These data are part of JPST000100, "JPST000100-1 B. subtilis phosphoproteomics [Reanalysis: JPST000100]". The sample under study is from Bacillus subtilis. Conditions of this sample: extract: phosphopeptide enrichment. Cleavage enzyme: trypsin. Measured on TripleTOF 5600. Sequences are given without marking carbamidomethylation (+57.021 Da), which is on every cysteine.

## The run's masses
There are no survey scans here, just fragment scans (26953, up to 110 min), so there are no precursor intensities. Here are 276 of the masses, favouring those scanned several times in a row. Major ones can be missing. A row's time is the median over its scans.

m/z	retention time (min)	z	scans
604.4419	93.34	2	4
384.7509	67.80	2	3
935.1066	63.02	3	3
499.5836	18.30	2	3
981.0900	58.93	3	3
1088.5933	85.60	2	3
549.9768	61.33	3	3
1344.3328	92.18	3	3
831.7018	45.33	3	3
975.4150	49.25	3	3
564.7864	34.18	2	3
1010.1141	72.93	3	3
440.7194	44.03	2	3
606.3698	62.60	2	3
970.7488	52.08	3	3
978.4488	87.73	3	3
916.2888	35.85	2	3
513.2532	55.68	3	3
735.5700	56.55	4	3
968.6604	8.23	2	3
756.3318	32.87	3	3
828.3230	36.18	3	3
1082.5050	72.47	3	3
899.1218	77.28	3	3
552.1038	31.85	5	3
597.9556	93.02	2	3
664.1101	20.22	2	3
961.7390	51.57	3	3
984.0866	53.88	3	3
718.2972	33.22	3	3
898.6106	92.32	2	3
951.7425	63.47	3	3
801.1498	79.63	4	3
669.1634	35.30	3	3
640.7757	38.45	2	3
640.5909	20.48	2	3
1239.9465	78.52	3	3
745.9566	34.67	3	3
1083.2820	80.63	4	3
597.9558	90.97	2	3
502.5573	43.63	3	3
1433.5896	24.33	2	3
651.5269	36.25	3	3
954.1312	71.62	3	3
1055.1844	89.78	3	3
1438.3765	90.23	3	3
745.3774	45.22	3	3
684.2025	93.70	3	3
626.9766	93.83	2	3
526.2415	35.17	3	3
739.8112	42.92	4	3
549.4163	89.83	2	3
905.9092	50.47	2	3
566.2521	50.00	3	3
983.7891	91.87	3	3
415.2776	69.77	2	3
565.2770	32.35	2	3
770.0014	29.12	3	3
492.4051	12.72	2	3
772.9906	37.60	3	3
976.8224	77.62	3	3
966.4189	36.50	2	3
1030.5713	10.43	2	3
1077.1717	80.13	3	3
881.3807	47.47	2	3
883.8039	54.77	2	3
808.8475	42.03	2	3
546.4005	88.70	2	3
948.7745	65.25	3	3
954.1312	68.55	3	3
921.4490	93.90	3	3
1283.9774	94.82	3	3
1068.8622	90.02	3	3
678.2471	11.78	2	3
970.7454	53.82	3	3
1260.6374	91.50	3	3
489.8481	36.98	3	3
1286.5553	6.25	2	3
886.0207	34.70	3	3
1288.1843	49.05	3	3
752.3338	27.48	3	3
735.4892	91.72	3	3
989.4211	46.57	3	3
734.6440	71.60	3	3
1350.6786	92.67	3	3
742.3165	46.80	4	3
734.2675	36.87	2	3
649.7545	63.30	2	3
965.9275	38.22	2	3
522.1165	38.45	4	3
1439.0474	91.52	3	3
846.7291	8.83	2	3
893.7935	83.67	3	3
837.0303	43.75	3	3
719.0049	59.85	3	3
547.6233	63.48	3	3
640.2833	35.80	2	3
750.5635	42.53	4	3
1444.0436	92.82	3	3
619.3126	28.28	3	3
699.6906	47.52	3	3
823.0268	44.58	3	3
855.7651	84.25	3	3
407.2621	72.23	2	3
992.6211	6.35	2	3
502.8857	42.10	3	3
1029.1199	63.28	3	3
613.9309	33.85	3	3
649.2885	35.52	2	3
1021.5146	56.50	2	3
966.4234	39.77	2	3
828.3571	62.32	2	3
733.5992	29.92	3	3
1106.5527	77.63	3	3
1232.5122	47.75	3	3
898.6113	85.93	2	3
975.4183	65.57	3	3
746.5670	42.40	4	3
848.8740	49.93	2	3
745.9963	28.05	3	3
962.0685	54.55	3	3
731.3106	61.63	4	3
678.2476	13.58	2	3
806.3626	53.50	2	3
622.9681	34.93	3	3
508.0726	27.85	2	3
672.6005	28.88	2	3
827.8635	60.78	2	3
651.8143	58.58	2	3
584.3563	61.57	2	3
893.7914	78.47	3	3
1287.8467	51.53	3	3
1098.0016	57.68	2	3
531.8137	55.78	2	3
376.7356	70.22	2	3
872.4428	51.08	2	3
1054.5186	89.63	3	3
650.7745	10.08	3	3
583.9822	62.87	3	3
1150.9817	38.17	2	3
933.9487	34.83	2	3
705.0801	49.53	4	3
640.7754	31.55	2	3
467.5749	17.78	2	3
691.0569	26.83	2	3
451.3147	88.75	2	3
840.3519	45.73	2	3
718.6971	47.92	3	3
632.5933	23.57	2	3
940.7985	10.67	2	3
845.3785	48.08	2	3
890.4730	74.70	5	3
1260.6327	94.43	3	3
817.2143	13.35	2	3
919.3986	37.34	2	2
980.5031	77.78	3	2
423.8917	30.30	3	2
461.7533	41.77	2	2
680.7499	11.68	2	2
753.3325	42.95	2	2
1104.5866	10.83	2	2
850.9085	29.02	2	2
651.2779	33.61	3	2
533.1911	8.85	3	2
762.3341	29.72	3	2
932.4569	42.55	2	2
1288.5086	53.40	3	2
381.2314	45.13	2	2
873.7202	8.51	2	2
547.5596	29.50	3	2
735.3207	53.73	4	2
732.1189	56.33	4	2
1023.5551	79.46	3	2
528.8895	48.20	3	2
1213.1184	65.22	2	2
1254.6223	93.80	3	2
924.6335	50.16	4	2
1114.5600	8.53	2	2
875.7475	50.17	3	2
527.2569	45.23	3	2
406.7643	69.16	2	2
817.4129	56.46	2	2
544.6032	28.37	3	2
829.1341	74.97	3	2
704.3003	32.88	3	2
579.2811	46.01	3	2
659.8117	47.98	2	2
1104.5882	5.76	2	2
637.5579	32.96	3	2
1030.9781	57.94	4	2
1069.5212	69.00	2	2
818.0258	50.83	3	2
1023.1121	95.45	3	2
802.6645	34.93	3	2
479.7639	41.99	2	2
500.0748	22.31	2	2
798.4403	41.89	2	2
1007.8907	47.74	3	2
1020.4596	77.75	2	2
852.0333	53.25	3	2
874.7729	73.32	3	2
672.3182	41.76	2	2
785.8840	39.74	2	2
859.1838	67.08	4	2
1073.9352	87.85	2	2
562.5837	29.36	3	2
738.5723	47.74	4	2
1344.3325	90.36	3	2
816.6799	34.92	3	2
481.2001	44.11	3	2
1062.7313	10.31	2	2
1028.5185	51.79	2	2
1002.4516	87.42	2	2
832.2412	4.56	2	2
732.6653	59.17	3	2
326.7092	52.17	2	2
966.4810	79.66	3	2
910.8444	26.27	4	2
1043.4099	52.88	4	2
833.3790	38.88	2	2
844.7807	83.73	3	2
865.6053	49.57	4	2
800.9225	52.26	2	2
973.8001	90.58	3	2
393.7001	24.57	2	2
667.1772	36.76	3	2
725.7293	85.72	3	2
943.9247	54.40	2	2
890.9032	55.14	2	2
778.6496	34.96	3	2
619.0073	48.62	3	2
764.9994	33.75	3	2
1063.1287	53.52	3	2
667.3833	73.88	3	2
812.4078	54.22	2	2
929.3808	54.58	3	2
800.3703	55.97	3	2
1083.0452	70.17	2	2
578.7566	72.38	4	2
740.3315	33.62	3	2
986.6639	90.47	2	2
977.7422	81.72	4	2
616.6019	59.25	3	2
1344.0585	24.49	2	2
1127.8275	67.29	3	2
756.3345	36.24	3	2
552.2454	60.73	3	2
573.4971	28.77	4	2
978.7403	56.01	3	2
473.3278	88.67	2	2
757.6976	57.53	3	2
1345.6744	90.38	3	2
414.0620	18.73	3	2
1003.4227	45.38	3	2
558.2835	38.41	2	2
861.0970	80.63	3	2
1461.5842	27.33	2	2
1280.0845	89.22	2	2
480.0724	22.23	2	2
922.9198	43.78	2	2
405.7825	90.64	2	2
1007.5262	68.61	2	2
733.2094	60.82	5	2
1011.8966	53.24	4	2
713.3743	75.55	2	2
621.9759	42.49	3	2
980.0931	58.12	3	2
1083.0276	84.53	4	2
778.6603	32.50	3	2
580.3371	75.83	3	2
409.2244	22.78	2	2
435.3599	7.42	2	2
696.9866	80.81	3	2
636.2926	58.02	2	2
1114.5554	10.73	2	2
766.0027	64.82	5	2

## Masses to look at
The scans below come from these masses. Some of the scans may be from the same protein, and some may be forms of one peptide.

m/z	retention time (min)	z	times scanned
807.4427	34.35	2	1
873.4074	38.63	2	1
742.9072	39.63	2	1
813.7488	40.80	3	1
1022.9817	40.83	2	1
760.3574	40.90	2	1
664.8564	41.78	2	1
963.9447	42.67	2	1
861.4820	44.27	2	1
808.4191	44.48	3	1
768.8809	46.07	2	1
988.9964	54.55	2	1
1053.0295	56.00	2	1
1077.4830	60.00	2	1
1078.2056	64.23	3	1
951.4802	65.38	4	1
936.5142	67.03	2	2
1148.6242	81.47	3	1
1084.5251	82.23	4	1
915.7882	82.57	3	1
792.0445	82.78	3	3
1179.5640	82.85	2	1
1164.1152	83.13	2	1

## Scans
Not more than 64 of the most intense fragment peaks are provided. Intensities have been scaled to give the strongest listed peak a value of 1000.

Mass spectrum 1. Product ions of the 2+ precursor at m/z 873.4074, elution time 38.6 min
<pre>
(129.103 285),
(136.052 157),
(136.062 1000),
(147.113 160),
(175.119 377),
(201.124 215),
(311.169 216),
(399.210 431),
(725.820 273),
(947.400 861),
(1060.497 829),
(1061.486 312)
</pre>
Peptide call: VEQSELLCTATDSHR
Confidence: fairly high
Other possibilities: nothing close
From: Beta sliding clamp (dnaN, P05649)
What each peak is:
  175.119 y1
  201.124 a2
  399.210 y3
  947.400 y8
  1060.497 b9

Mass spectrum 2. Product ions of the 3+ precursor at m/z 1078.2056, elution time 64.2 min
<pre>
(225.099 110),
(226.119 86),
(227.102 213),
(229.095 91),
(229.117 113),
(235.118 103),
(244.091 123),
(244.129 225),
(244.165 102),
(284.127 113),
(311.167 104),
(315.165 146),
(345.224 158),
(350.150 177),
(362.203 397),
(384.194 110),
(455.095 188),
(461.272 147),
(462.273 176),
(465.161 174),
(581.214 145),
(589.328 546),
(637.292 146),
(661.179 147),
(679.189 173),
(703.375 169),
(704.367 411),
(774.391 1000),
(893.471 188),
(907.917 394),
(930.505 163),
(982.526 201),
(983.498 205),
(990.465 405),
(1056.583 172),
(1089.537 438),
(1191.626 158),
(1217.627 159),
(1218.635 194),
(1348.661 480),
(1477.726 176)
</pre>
Peptide call: IVEGAGETLERVYHETVMKVTDHYEGLR as its M+1 isotope
Confidence: low
Other possibilities: nothing close
From: Leucine--tRNA ligase (leuS, P36430), if the peptide is right
What each peak is:
  345.224 y3
  774.391 y6
  990.465 y8
  1089.537 y9
  1217.627 y10
  1218.635 y10 isotope
  1348.661 y11

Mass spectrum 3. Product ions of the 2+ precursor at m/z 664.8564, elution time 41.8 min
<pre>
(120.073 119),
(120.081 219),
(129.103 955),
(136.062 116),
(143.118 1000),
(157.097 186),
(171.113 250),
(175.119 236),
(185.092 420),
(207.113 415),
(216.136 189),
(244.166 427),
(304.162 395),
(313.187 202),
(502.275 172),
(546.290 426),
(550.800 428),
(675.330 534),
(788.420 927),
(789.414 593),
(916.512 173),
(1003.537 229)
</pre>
Peptide call: IDPSKLELEER
Confidence: high
Other possibilities: nothing close
From: Small ribosomal subunit protein uS5 (rpsE, P21467)
What each peak is:
  157.097 internal PS-CO
  175.119 y1
  185.092 internal PS
  216.136 internal SK
  304.162 y2
  313.187 internal PSK
  502.275 y8²⁺
  546.290 y4
  550.800 y9²⁺
  675.330 y5
  788.420 y6
  916.512 y7
  1003.537 y8

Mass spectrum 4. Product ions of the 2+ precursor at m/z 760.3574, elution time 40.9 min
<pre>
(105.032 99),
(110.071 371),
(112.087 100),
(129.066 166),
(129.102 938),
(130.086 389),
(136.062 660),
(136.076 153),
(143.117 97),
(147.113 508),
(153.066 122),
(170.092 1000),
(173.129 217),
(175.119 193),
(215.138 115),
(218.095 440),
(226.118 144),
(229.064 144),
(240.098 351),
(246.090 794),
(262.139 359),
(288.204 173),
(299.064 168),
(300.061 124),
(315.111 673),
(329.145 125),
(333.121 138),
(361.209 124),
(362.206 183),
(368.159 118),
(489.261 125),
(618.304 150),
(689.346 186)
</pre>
Peptide call: NMSIEQQAEQVDK
Confidence: high
Other possibilities: nothing close
From: Inosine-5'-monophosphate dehydrogenase (guaB, P21879)
What each peak is:
  129.102 y1-H2O
  130.086 y1-NH3
  147.113 y1
  218.095 a2
  229.064 b2-NH3
  246.090 b2
  262.139 y2
  315.111 b3-H2O
  329.145 internal QAE
  333.121 b3
  361.209 y3
  489.261 y4
  618.304 y5
  689.346 y6

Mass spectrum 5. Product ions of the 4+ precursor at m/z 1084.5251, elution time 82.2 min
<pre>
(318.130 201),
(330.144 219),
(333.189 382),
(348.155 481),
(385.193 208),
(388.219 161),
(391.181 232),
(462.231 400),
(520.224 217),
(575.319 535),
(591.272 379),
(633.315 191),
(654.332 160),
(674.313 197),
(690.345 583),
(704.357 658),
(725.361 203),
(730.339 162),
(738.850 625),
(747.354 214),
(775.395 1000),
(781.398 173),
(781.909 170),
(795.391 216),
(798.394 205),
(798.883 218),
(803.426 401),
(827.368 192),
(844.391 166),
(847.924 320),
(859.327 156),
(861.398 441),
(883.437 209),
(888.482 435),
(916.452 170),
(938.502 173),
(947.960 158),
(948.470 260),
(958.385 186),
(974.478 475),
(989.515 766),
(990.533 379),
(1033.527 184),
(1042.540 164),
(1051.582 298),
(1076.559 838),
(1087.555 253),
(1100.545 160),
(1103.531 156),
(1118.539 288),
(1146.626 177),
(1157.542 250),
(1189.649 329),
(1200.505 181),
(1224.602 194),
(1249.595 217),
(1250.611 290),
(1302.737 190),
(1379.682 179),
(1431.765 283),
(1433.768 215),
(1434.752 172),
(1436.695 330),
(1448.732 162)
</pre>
Peptide call: YTTIQNWANNVYNLVTKRTVCEENATMEWIDGNIGSK as its M+2 isotope
Confidence: low
Other possibilities: nothing close
From: Iron-sulfur cluster assembly protein SufB (sufB, O32162), if the peptide is right
What each peak is:
  348.155 b3-H2O
  575.319 y6
  690.345 y7
  803.426 y8
  989.515 y9
  1100.545 y10-H2O
  1118.539 y10
  1249.595 y11

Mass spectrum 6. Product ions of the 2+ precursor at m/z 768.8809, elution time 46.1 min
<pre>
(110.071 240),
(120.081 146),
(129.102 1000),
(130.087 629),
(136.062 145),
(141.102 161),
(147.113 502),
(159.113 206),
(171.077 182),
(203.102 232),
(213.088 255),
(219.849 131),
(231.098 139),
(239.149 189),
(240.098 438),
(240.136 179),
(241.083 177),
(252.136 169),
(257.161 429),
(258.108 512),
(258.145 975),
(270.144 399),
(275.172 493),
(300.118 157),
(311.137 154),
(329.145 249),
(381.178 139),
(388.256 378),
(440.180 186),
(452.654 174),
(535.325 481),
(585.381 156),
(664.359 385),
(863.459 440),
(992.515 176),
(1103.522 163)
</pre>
Peptide call: VSTEQEAQEFIQK
Confidence: high
Other possibilities: nothing close
From: IMPACT family member YvyE (yvyE, P32437)
What each peak is:
  120.081 immonium F
  129.102 y1-H2O
  130.087 y1-NH3
  147.113 y1
  159.113 a2
  203.102 internal TE-CO
  213.088 internal TE-H2O
  231.098 internal TE
  240.098 internal EQ-H2O
  257.161 y2-H2O
  258.108 internal EQ
  258.145 y2-NH3
  270.144 b3-H2O
  275.172 y2
  311.137 internal QEA-H2O
  329.145 internal QEA
  388.256 y3
  535.325 y4
  664.359 y5
  863.459 y7
  992.515 y8

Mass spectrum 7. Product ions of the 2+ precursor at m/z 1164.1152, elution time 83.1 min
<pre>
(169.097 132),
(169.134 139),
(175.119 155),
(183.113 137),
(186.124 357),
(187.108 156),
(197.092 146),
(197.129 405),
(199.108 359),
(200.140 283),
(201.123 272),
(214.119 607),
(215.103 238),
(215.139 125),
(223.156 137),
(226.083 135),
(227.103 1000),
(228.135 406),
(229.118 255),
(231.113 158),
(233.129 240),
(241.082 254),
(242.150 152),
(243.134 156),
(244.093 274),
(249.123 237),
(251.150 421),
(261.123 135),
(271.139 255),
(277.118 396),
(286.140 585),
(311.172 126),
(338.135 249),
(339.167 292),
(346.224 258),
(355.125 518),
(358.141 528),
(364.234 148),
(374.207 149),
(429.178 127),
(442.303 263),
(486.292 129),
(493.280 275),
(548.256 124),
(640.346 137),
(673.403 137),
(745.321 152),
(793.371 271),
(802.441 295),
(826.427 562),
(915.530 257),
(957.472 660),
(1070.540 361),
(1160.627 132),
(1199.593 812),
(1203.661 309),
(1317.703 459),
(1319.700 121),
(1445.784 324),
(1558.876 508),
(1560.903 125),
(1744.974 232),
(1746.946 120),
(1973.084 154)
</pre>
Peptide call: EAGVVSEIVADEIGVAAMLLGAGR
Confidence: low
Other possibilities: EVAIKILRFDYANDNEFIR as its M+1 isotope, very low
More than one peptide fits the precursor and some of the fragments.
From: Pyrimidine-nucleoside phosphorylase (pdp, P39142), if the peptide is right
What each peak is, taking the likeliest candidate:
  175.119 y1
  339.167 b4-H2O
  1070.540 b11
  1199.593 b12

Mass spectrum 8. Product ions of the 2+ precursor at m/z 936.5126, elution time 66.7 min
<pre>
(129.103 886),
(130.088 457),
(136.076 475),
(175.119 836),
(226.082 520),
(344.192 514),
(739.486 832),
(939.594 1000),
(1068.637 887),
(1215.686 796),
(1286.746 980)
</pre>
Peptide call: TGGGVDVAFEVTGVPVVLR
Confidence: fairly high
Other possibilities: nothing close
From: (R,R)-butanediol dehydrogenase (bdhA, O34788)
What each peak is:
  175.119 y1
  739.486 y7
  939.594 y9
  1068.637 y10
  1215.686 y11
  1286.746 y12

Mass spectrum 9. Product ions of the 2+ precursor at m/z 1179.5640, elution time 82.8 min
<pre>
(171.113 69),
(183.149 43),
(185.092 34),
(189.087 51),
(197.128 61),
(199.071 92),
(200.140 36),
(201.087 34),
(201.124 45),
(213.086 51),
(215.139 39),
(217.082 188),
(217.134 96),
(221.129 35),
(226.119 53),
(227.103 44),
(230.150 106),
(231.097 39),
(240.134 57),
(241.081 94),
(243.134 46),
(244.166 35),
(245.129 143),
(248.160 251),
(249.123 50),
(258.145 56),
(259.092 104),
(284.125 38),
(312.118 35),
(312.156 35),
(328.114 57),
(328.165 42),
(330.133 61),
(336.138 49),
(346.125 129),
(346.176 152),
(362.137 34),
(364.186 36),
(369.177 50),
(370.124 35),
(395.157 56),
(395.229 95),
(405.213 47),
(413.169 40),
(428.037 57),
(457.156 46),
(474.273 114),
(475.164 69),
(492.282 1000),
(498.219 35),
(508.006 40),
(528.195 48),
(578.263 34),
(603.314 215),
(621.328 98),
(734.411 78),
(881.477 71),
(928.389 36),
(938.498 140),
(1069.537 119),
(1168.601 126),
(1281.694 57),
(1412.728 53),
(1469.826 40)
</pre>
Peptide call: GISEEEATEMIVMGFIEPFTK
Confidence: high
Other possibilities: nothing close
From: Iron-sulfur cluster assembly protein SufB (sufB, O32162)
What each peak is:
  171.113 b2
  189.087 internal SE-CO
  199.071 internal SE-H2O
  201.087 internal EA
  201.124 internal IS
  213.086 internal TE-H2O
  215.139 internal IE-CO
  217.082 internal SE
  217.134 internal PF-CO
  221.129 internal FT-CO
  227.103 internal EP
  230.150 a3
  231.097 internal TE
  240.134 b3-H2O
  241.081 internal EE-H2O
  243.134 internal IE
  245.129 internal PF
  248.160 y2
  249.123 internal FT
  258.145 b3
  259.092 internal EE
  328.114 internal SEE-H2O
  328.165 internal PFT-H2O
  336.138 internal MGF
  346.125 internal SEE
  346.176 internal PFT
  362.137 internal TEM
  369.177 b4-H2O
  395.229 y3
  474.273 y4-H2O
  475.164 internal SEEE
  492.282 y4
  498.219 b5-H2O
  603.314 y5-H2O
  621.328 y5
  734.411 y6
  881.477 y7
  928.389 b9-H2O
  938.498 y8
  1069.537 y9
  1168.601 y10
  1281.694 y11
  1412.728 y12

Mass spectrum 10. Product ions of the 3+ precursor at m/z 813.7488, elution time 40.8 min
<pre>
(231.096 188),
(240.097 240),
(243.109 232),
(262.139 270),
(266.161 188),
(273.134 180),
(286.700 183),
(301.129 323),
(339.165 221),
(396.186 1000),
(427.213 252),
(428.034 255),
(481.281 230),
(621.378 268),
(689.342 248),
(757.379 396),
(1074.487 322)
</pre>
Peptide call: QGGLGIIHKNM[+15.9949]SIEQQAEQVDK
Confidence: low
Other possibilities: nothing close
From: Inosine-5'-monophosphate dehydrogenase (guaB, P21879), if the peptide is right
What each peak is:
  243.109 b3
  262.139 y2
  266.161 internal HK
  339.165 b4-NH3
  396.186 b5-NH3
  621.378 b7-H2O
  689.342 y6
  1074.487 y9

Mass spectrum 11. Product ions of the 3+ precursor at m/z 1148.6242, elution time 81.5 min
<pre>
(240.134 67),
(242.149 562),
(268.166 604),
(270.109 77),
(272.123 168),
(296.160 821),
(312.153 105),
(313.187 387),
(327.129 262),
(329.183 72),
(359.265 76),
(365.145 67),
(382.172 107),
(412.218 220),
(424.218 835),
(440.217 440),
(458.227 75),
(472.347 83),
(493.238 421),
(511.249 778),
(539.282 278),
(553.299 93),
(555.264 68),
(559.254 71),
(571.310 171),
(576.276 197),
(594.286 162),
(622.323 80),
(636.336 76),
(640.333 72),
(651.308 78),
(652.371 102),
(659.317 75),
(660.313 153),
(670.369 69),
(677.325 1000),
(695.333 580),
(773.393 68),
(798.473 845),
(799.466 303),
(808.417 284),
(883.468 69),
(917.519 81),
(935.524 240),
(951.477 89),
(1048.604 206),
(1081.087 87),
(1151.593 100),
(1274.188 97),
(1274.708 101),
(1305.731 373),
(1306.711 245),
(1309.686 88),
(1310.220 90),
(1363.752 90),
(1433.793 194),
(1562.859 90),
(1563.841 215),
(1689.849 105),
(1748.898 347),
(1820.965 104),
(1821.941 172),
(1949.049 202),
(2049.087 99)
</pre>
Peptide call: [-17.0265]-QAIQSTTIAGETVIVSIWEKGAEIHPNDIVIK
Confidence: fairly high
Other possibilities: nothing close
From: (R,R)-butanediol dehydrogenase (bdhA, O34788)
What each peak is:
  242.149 internal IQ
  268.166 a3
  296.160 b3
  313.187 internal AIQ
  327.129 internal PND
  329.183 internal IQS
  359.265 y3
  424.218 b4
  472.347 y4
  493.238 b5-H2O
  511.249 b5
  539.282 internal PNDIV
  594.286 b6-H2O
  695.333 b7-H2O
  798.473 y7
  808.417 b8-H2O
  917.519 y8-H2O
  935.524 y8
  1048.604 y9
  1081.087 y19²⁺
  1274.188 y23²⁺
  1305.731 y12
  1433.793 y13
  1562.859 y14
  1949.049 y17

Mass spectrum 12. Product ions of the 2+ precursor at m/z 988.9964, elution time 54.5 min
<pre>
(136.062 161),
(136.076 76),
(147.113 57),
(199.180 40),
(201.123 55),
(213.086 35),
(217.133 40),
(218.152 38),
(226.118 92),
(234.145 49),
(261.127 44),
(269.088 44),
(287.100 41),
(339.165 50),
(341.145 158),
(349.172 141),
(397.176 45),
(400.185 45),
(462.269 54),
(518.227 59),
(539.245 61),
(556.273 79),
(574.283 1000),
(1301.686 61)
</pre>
Peptide call: LLDGNYPDTTSLIPQDSK
Confidence: low
Other possibilities: nothing close
From: Beta sliding clamp (dnaN, P05649), if the peptide is right
What each peak is:
  136.076 immonium Y
  147.113 y1
  199.180 a2
  201.123 internal SL
  213.086 internal PD
  226.118 internal PQ
  234.145 y2
  287.100 internal DGN
  341.145 internal PQD
  349.172 y3
  400.185 internal LDGN
  556.273 y5-H2O
  574.283 y5

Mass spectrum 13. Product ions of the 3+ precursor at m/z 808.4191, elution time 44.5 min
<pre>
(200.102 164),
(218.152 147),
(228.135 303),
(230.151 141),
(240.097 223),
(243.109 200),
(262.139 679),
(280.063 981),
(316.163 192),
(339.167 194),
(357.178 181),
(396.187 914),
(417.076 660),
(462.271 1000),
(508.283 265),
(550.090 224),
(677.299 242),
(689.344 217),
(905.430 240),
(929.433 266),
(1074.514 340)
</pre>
Peptide call: QGGLGIIHKNMSIEQQAEQVDK
Confidence: low
Other possibilities: nothing close
From: Inosine-5'-monophosphate dehydrogenase (guaB, P21879), if the peptide is right
What each peak is:
  228.135 internal GGL
  243.109 b3
  262.139 y2
  339.167 b4-NH3
  357.178 internal EQV
  396.187 b5-NH3
  508.283 b6-H2O
  689.344 y6
  1074.514 y9

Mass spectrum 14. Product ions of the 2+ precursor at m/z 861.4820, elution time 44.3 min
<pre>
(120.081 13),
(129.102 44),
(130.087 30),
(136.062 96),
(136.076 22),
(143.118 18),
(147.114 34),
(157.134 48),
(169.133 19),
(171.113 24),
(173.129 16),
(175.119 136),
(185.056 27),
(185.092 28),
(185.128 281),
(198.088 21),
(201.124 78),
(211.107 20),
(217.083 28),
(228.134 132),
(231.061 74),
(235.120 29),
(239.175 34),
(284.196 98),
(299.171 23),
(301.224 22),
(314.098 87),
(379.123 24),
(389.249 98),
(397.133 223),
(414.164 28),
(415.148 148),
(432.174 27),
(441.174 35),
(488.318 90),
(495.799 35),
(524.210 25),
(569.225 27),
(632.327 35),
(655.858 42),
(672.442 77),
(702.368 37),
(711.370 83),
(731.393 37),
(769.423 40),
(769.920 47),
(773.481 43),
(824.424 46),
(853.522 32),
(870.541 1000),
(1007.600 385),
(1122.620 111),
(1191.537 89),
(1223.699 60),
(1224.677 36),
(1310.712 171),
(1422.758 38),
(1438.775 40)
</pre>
Peptide call: LAVQSTDHPTALVLTR
Confidence: high
Other possibilities: nothing close
From: Transketolase (tkt, P45694)
What each peak is:
  143.118 internal AV-CO
  157.134 a2
  171.113 internal AV
  175.119 y1
  185.128 b2
  217.083 internal TD
  228.134 internal VQ
  235.120 internal HP
  284.196 b3
  299.171 internal AVQ
  389.249 y3
  432.174 internal QSTD
  441.174 internal STDH
  488.318 y4
  655.858 y12²⁺
  672.442 y6
  711.370 y13-NH3²⁺
  769.423 y14²⁺
  769.920 y14²⁺ isotope
  773.481 y7
  853.522 y8-NH3
  870.541 y8
  1007.600 y9
  1122.620 y10
  1310.712 y12
  1438.775 y13

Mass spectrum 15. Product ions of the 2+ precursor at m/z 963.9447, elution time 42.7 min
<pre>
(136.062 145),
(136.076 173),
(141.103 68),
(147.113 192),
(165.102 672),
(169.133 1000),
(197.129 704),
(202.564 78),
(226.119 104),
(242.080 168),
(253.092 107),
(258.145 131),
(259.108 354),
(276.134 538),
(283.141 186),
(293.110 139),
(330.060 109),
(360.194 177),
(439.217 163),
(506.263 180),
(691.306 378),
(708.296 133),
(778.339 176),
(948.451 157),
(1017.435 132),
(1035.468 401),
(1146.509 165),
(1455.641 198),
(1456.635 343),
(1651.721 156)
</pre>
Peptide call: FQPVYEQSGLSHDYEK
Confidence: high
Other possibilities: nothing close
From: 2-oxoglutarate dehydrogenase E1 component (odhA, P23129)
What each peak is:
  136.076 immonium Y
  147.113 y1
  169.133 internal PV-CO
  197.129 internal PV
  226.119 internal QP
  253.092 internal HD
  258.145 y2-H2O
  259.108 b2-NH3
  276.134 b2
  293.110 internal YE
  360.194 internal PVY
  439.217 y3
  691.306 y5
  778.339 y6
  948.451 y8
  1035.468 y9
  1146.509 y10-NH3
  1455.641 y12
  1456.635 y12 isotope
  1651.721 b14

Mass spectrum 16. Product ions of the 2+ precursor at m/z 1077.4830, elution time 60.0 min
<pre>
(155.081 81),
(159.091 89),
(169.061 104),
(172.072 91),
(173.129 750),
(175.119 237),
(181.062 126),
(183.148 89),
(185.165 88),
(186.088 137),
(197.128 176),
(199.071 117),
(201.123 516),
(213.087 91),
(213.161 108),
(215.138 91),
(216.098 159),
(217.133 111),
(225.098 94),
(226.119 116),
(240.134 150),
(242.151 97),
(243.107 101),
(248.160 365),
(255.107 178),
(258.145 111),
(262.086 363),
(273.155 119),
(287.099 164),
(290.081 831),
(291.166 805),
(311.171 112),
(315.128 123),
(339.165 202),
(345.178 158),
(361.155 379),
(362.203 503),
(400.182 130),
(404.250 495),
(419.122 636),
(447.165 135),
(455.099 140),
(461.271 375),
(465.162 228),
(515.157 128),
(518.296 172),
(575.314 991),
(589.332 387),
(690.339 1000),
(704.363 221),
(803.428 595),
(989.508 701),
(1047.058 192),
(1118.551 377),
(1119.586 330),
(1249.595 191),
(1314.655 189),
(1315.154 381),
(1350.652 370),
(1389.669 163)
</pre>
Peptide call: TVCEENATMEWIDGNIGSK
Confidence: high
Other possibilities: nothing close
From: Iron-sulfur cluster assembly protein SufB (sufB, O32162)
What each peak is:
  159.091 immonium W
  172.072 internal GN
  173.129 a2
  186.088 internal NA
  201.123 b2
  240.134 internal IGS-H2O
  258.145 internal IGS
  262.086 internal CE-CO
  273.155 y3-H2O
  287.099 internal DGN
  290.081 internal CE
  291.166 y3
  361.155 b3
  400.182 internal IDGN
  404.250 y4
  419.122 internal CEE
  518.296 y5
  575.314 y6
  690.339 y7
  803.428 y8
  989.508 y9
  1118.551 y10
  1249.595 y11
  1350.652 y12

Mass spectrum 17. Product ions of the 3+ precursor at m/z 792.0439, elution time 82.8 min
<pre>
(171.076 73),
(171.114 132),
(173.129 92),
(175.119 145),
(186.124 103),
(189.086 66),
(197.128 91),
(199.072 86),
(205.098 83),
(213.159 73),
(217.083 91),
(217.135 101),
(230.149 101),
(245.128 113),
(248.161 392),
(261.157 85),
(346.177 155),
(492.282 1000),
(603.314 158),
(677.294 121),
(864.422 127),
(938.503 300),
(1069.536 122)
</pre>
Compared with scan 9, this peptide measures about 16.00 Da heavier. Shared peaks include scan 9's b2, y2, y4, y8 and y9.
Peptide call: GISEEEATEM[+15.9949]IVMGFIEPFTK
Confidence: fairly high
Other possibilities: nothing close
From: Iron-sulfur cluster assembly protein SufB (sufB, O32162)
What each peak is:
  171.114 b2
  189.086 internal SE-CO
  199.072 internal SE-H2O
  205.098 internal GF
  213.159 internal IV
  217.083 internal SE
  217.135 internal PF-CO
  230.149 a3
  245.128 internal PF
  248.161 y2
  346.177 internal PFT
  492.282 y4
  603.314 y5-H2O
  938.503 y8
  1069.536 y9

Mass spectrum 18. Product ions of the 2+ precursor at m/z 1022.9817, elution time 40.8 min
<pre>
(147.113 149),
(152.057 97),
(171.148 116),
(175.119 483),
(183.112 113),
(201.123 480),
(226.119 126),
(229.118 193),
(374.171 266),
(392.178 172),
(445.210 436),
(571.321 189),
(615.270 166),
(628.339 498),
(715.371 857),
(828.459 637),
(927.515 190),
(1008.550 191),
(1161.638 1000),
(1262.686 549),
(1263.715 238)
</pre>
Peptide call: EVYACCTHPVLSGPAVER
Confidence: high
Other possibilities: nothing close
From: Ribose-phosphate pyrophosphokinase (prs, P14193)
What each peak is:
  175.119 y1
  201.123 a2
  226.119 internal GPA
  229.118 b2
  374.171 b3-H2O
  392.178 b3
  445.210 b4-H2O
  571.321 y5
  628.339 y6
  715.371 y7
  828.459 y8
  927.515 y9
  1161.638 y11
  1262.686 y12

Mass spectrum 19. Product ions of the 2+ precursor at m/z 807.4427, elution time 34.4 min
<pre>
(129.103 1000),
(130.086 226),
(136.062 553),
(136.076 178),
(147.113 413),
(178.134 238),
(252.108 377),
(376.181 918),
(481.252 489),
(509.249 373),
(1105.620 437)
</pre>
Peptide call: LSGNHPAILVVHNDK
Confidence: low
Other possibilities: nothing close
From: Probable L-serine dehydratase, beta chain (sdaAB, O34635), if the peptide is right
What each peak is:
  129.103 y1-H2O
  130.086 y1-NH3
  147.113 y1
  252.108 internal NH
  376.181 y3
  481.252 a5
  509.249 b5
  1105.620 y10

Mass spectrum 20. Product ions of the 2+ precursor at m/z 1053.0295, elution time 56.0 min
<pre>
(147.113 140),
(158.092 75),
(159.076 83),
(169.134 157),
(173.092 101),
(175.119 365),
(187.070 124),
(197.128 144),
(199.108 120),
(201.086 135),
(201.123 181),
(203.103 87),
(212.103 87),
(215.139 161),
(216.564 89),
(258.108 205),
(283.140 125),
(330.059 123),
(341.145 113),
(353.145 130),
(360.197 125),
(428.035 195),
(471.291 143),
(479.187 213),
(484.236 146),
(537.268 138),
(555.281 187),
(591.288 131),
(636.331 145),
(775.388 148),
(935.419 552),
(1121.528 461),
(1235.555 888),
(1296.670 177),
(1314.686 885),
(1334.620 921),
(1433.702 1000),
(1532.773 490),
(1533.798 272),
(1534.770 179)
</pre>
Peptide call: AEGTTLVVVNSVCGCAAGLAR
Confidence: high
Other possibilities: nothing close
From: Bacilliredoxin BrxA (brxA, P54170)
What each peak is:
  158.092 y1-NH3
  159.076 internal GT
  173.092 a2
  175.119 y1
  187.070 internal EG
  197.128 internal TL-H2O
  201.086 b2
  203.103 internal TT
  215.139 internal TL
  258.108 b3
  341.145 b4-H2O
  555.281 b6-H2O
  775.388 y8
  935.419 y9
  1121.528 y11
  1235.555 y12
  1334.620 y13
  1433.702 y14
  1532.773 y15

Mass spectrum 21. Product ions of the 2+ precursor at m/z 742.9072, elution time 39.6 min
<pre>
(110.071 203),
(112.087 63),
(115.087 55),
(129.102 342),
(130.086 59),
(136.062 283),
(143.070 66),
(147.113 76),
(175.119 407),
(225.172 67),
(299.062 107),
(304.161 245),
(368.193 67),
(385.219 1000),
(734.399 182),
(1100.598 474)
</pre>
Peptide call: RIDPSKLELEER
Confidence: fairly high
Other possibilities: nothing close
From: Small ribosomal subunit protein uS5 (rpsE, P21467)
What each peak is:
  112.087 immonium R-NH3
  175.119 y1
  304.161 y2
  368.193 b3-NH3
  385.219 b3
  734.399 p-NH3²⁺
  1100.598 y9

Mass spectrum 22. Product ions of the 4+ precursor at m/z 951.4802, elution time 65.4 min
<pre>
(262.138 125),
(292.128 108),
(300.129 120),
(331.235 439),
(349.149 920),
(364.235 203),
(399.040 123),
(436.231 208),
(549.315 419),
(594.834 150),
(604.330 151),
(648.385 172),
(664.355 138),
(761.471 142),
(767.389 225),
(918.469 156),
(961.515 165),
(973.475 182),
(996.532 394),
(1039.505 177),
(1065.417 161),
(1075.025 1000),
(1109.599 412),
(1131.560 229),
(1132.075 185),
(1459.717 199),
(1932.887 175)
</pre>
Peptide call: GYQVGGAIHIIANNMIGFTTESAESRSTKYASDLAK as its M+2 isotope
Confidence: fairly high
Other possibilities: nothing close
From: 2-oxoglutarate dehydrogenase E1 component (odhA, P23129)
What each peak is:
  292.128 internal YQ
  300.129 internal ANN
  331.235 y3
  349.149 b3
  364.235 internal IHI
  604.330 y6
  767.389 y7
  973.475 y27³⁺
  996.532 b10
  1075.025 y20²⁺
  1109.599 b11
  1131.560 y21²⁺
  1459.717 y27²⁺

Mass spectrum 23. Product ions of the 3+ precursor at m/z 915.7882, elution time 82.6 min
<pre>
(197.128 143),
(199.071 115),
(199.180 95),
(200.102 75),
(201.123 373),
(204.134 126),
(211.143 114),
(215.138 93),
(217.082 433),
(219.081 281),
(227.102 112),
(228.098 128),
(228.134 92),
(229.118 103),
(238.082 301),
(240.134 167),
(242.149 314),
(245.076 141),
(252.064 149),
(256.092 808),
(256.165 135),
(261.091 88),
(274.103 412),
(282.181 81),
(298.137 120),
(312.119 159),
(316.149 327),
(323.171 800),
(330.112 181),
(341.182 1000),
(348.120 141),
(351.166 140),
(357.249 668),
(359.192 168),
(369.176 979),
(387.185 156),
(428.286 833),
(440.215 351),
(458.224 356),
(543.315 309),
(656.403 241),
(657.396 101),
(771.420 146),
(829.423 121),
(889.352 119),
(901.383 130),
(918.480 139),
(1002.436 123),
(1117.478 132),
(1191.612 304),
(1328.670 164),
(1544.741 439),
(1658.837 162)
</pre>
Peptide call: EGSIMSEVAAIISEHCLFDLDAPIK
Confidence: high
Other possibilities: nothing close
From: 2-oxoisovalerate dehydrogenase subunit beta (bfmBAB, P37941)
What each peak is:
  199.071 internal SE-H2O
  201.123 internal SI
  211.143 internal PI
  217.082 internal SE
  219.081 internal MS
  229.118 internal EV
  242.149 internal VAA
  256.092 b3-H2O
  256.165 internal AAI
  274.103 b3
  282.181 internal API
  298.137 internal SEV-H2O
  316.149 internal SEV
  330.112 internal MSE-H2O
  348.120 internal MSE
  357.249 y3
  359.192 a4
  369.176 b4-H2O
  387.185 b4
  428.286 y4
  543.315 y5
  656.403 y6
  771.420 y7
  829.423 y14²⁺
  918.480 y8
  1191.612 y10
  1328.670 y11
  1544.741 y13

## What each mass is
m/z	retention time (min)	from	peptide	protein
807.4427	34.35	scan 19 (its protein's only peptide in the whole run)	LSGNHPAILVVHNDK (uncertain)	sdaAB, if the peptide is right (rests on one peptide)
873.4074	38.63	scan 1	VEQSELLCTATDSHR	dnaN
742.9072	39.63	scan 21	RIDPSKLELEER	rpsE
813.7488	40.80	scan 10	QGGLGIIHKNM[+15.9949]SIEQQAEQVDK (uncertain)	guaB, if the peptide is right
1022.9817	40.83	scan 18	EVYACCTHPVLSGPAVER	prs
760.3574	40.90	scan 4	NMSIEQQAEQVDK	guaB
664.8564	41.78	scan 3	IDPSKLELEER	rpsE
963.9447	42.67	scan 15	FQPVYEQSGLSHDYEK	odhA
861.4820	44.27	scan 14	LAVQSTDHPTALVLTR	tkt
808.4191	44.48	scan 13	QGGLGIIHKNMSIEQQAEQVDK (uncertain)	guaB, if the peptide is right
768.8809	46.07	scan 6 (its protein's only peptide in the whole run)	VSTEQEAQEFIQK	yvyE (rests on one peptide)
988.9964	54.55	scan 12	LLDGNYPDTTSLIPQDSK (uncertain)	dnaN, if the peptide is right
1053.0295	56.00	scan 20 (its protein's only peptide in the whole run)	AEGTTLVVVNSVCGCAAGLAR	brxA (rests on one peptide)
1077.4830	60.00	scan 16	TVCEENATMEWIDGNIGSK	sufB
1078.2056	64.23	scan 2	IVEGAGETLERVYHETVMKVTDHYEGLR as its M+1 isotope (uncertain)	leuS, if the peptide is right
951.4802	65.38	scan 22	GYQVGGAIHIIANNMIGFTTESAESRSTKYASDLAK as its M+2 isotope	odhA
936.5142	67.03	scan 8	TGGGVDVAFEVTGVPVVLR	bdhA
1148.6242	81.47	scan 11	[-17.0265]-QAIQSTTIAGETVIVSIWEKGAEIHPNDIVIK	bdhA
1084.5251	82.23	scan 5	YTTIQNWANNVYNLVTKRTVCEENATMEWIDGNIGSK as its M+2 isotope (only a guess)	sufB, if the peptide is right
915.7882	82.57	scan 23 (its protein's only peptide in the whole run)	EGSIMSEVAAIISEHCLFDLDAPIK	bfmBAB (rests on one peptide)
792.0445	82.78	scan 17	GISEEEATEM[+15.9949]IVMGFIEPFTK	sufB
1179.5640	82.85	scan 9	GISEEEATEMIVMGFIEPFTK	sufB
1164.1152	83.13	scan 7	EAGVVSEIVADEIGVAAMLLGAGR (uncertain)	pdp, if the peptide is right

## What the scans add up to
- Scans 3 and 21: 2 peptides of Small ribosomal subunit protein uS5 (rpsE, P21467). These scans cover residues 3-14 of its 166 residues.
- Scans 8 and 11: 2 peptides of (R,R)-butanediol dehydrogenase (bdhA, O34788). These scans cover residues 233-283 of its 346 residues.
- Scans 9, 16 and 17: 2 peptides of Iron-sulfur cluster assembly protein SufB (sufB, O32162). These scans cover residues 276-294 and 422-442 of its 465 residues. Scan 5 may belong here too.
- Scans 15 and 22: 2 peptides of 2-oxoglutarate dehydrogenase E1 component (odhA, P23129). These scans cover residues 383-418 and 806-821 of its 944 residues.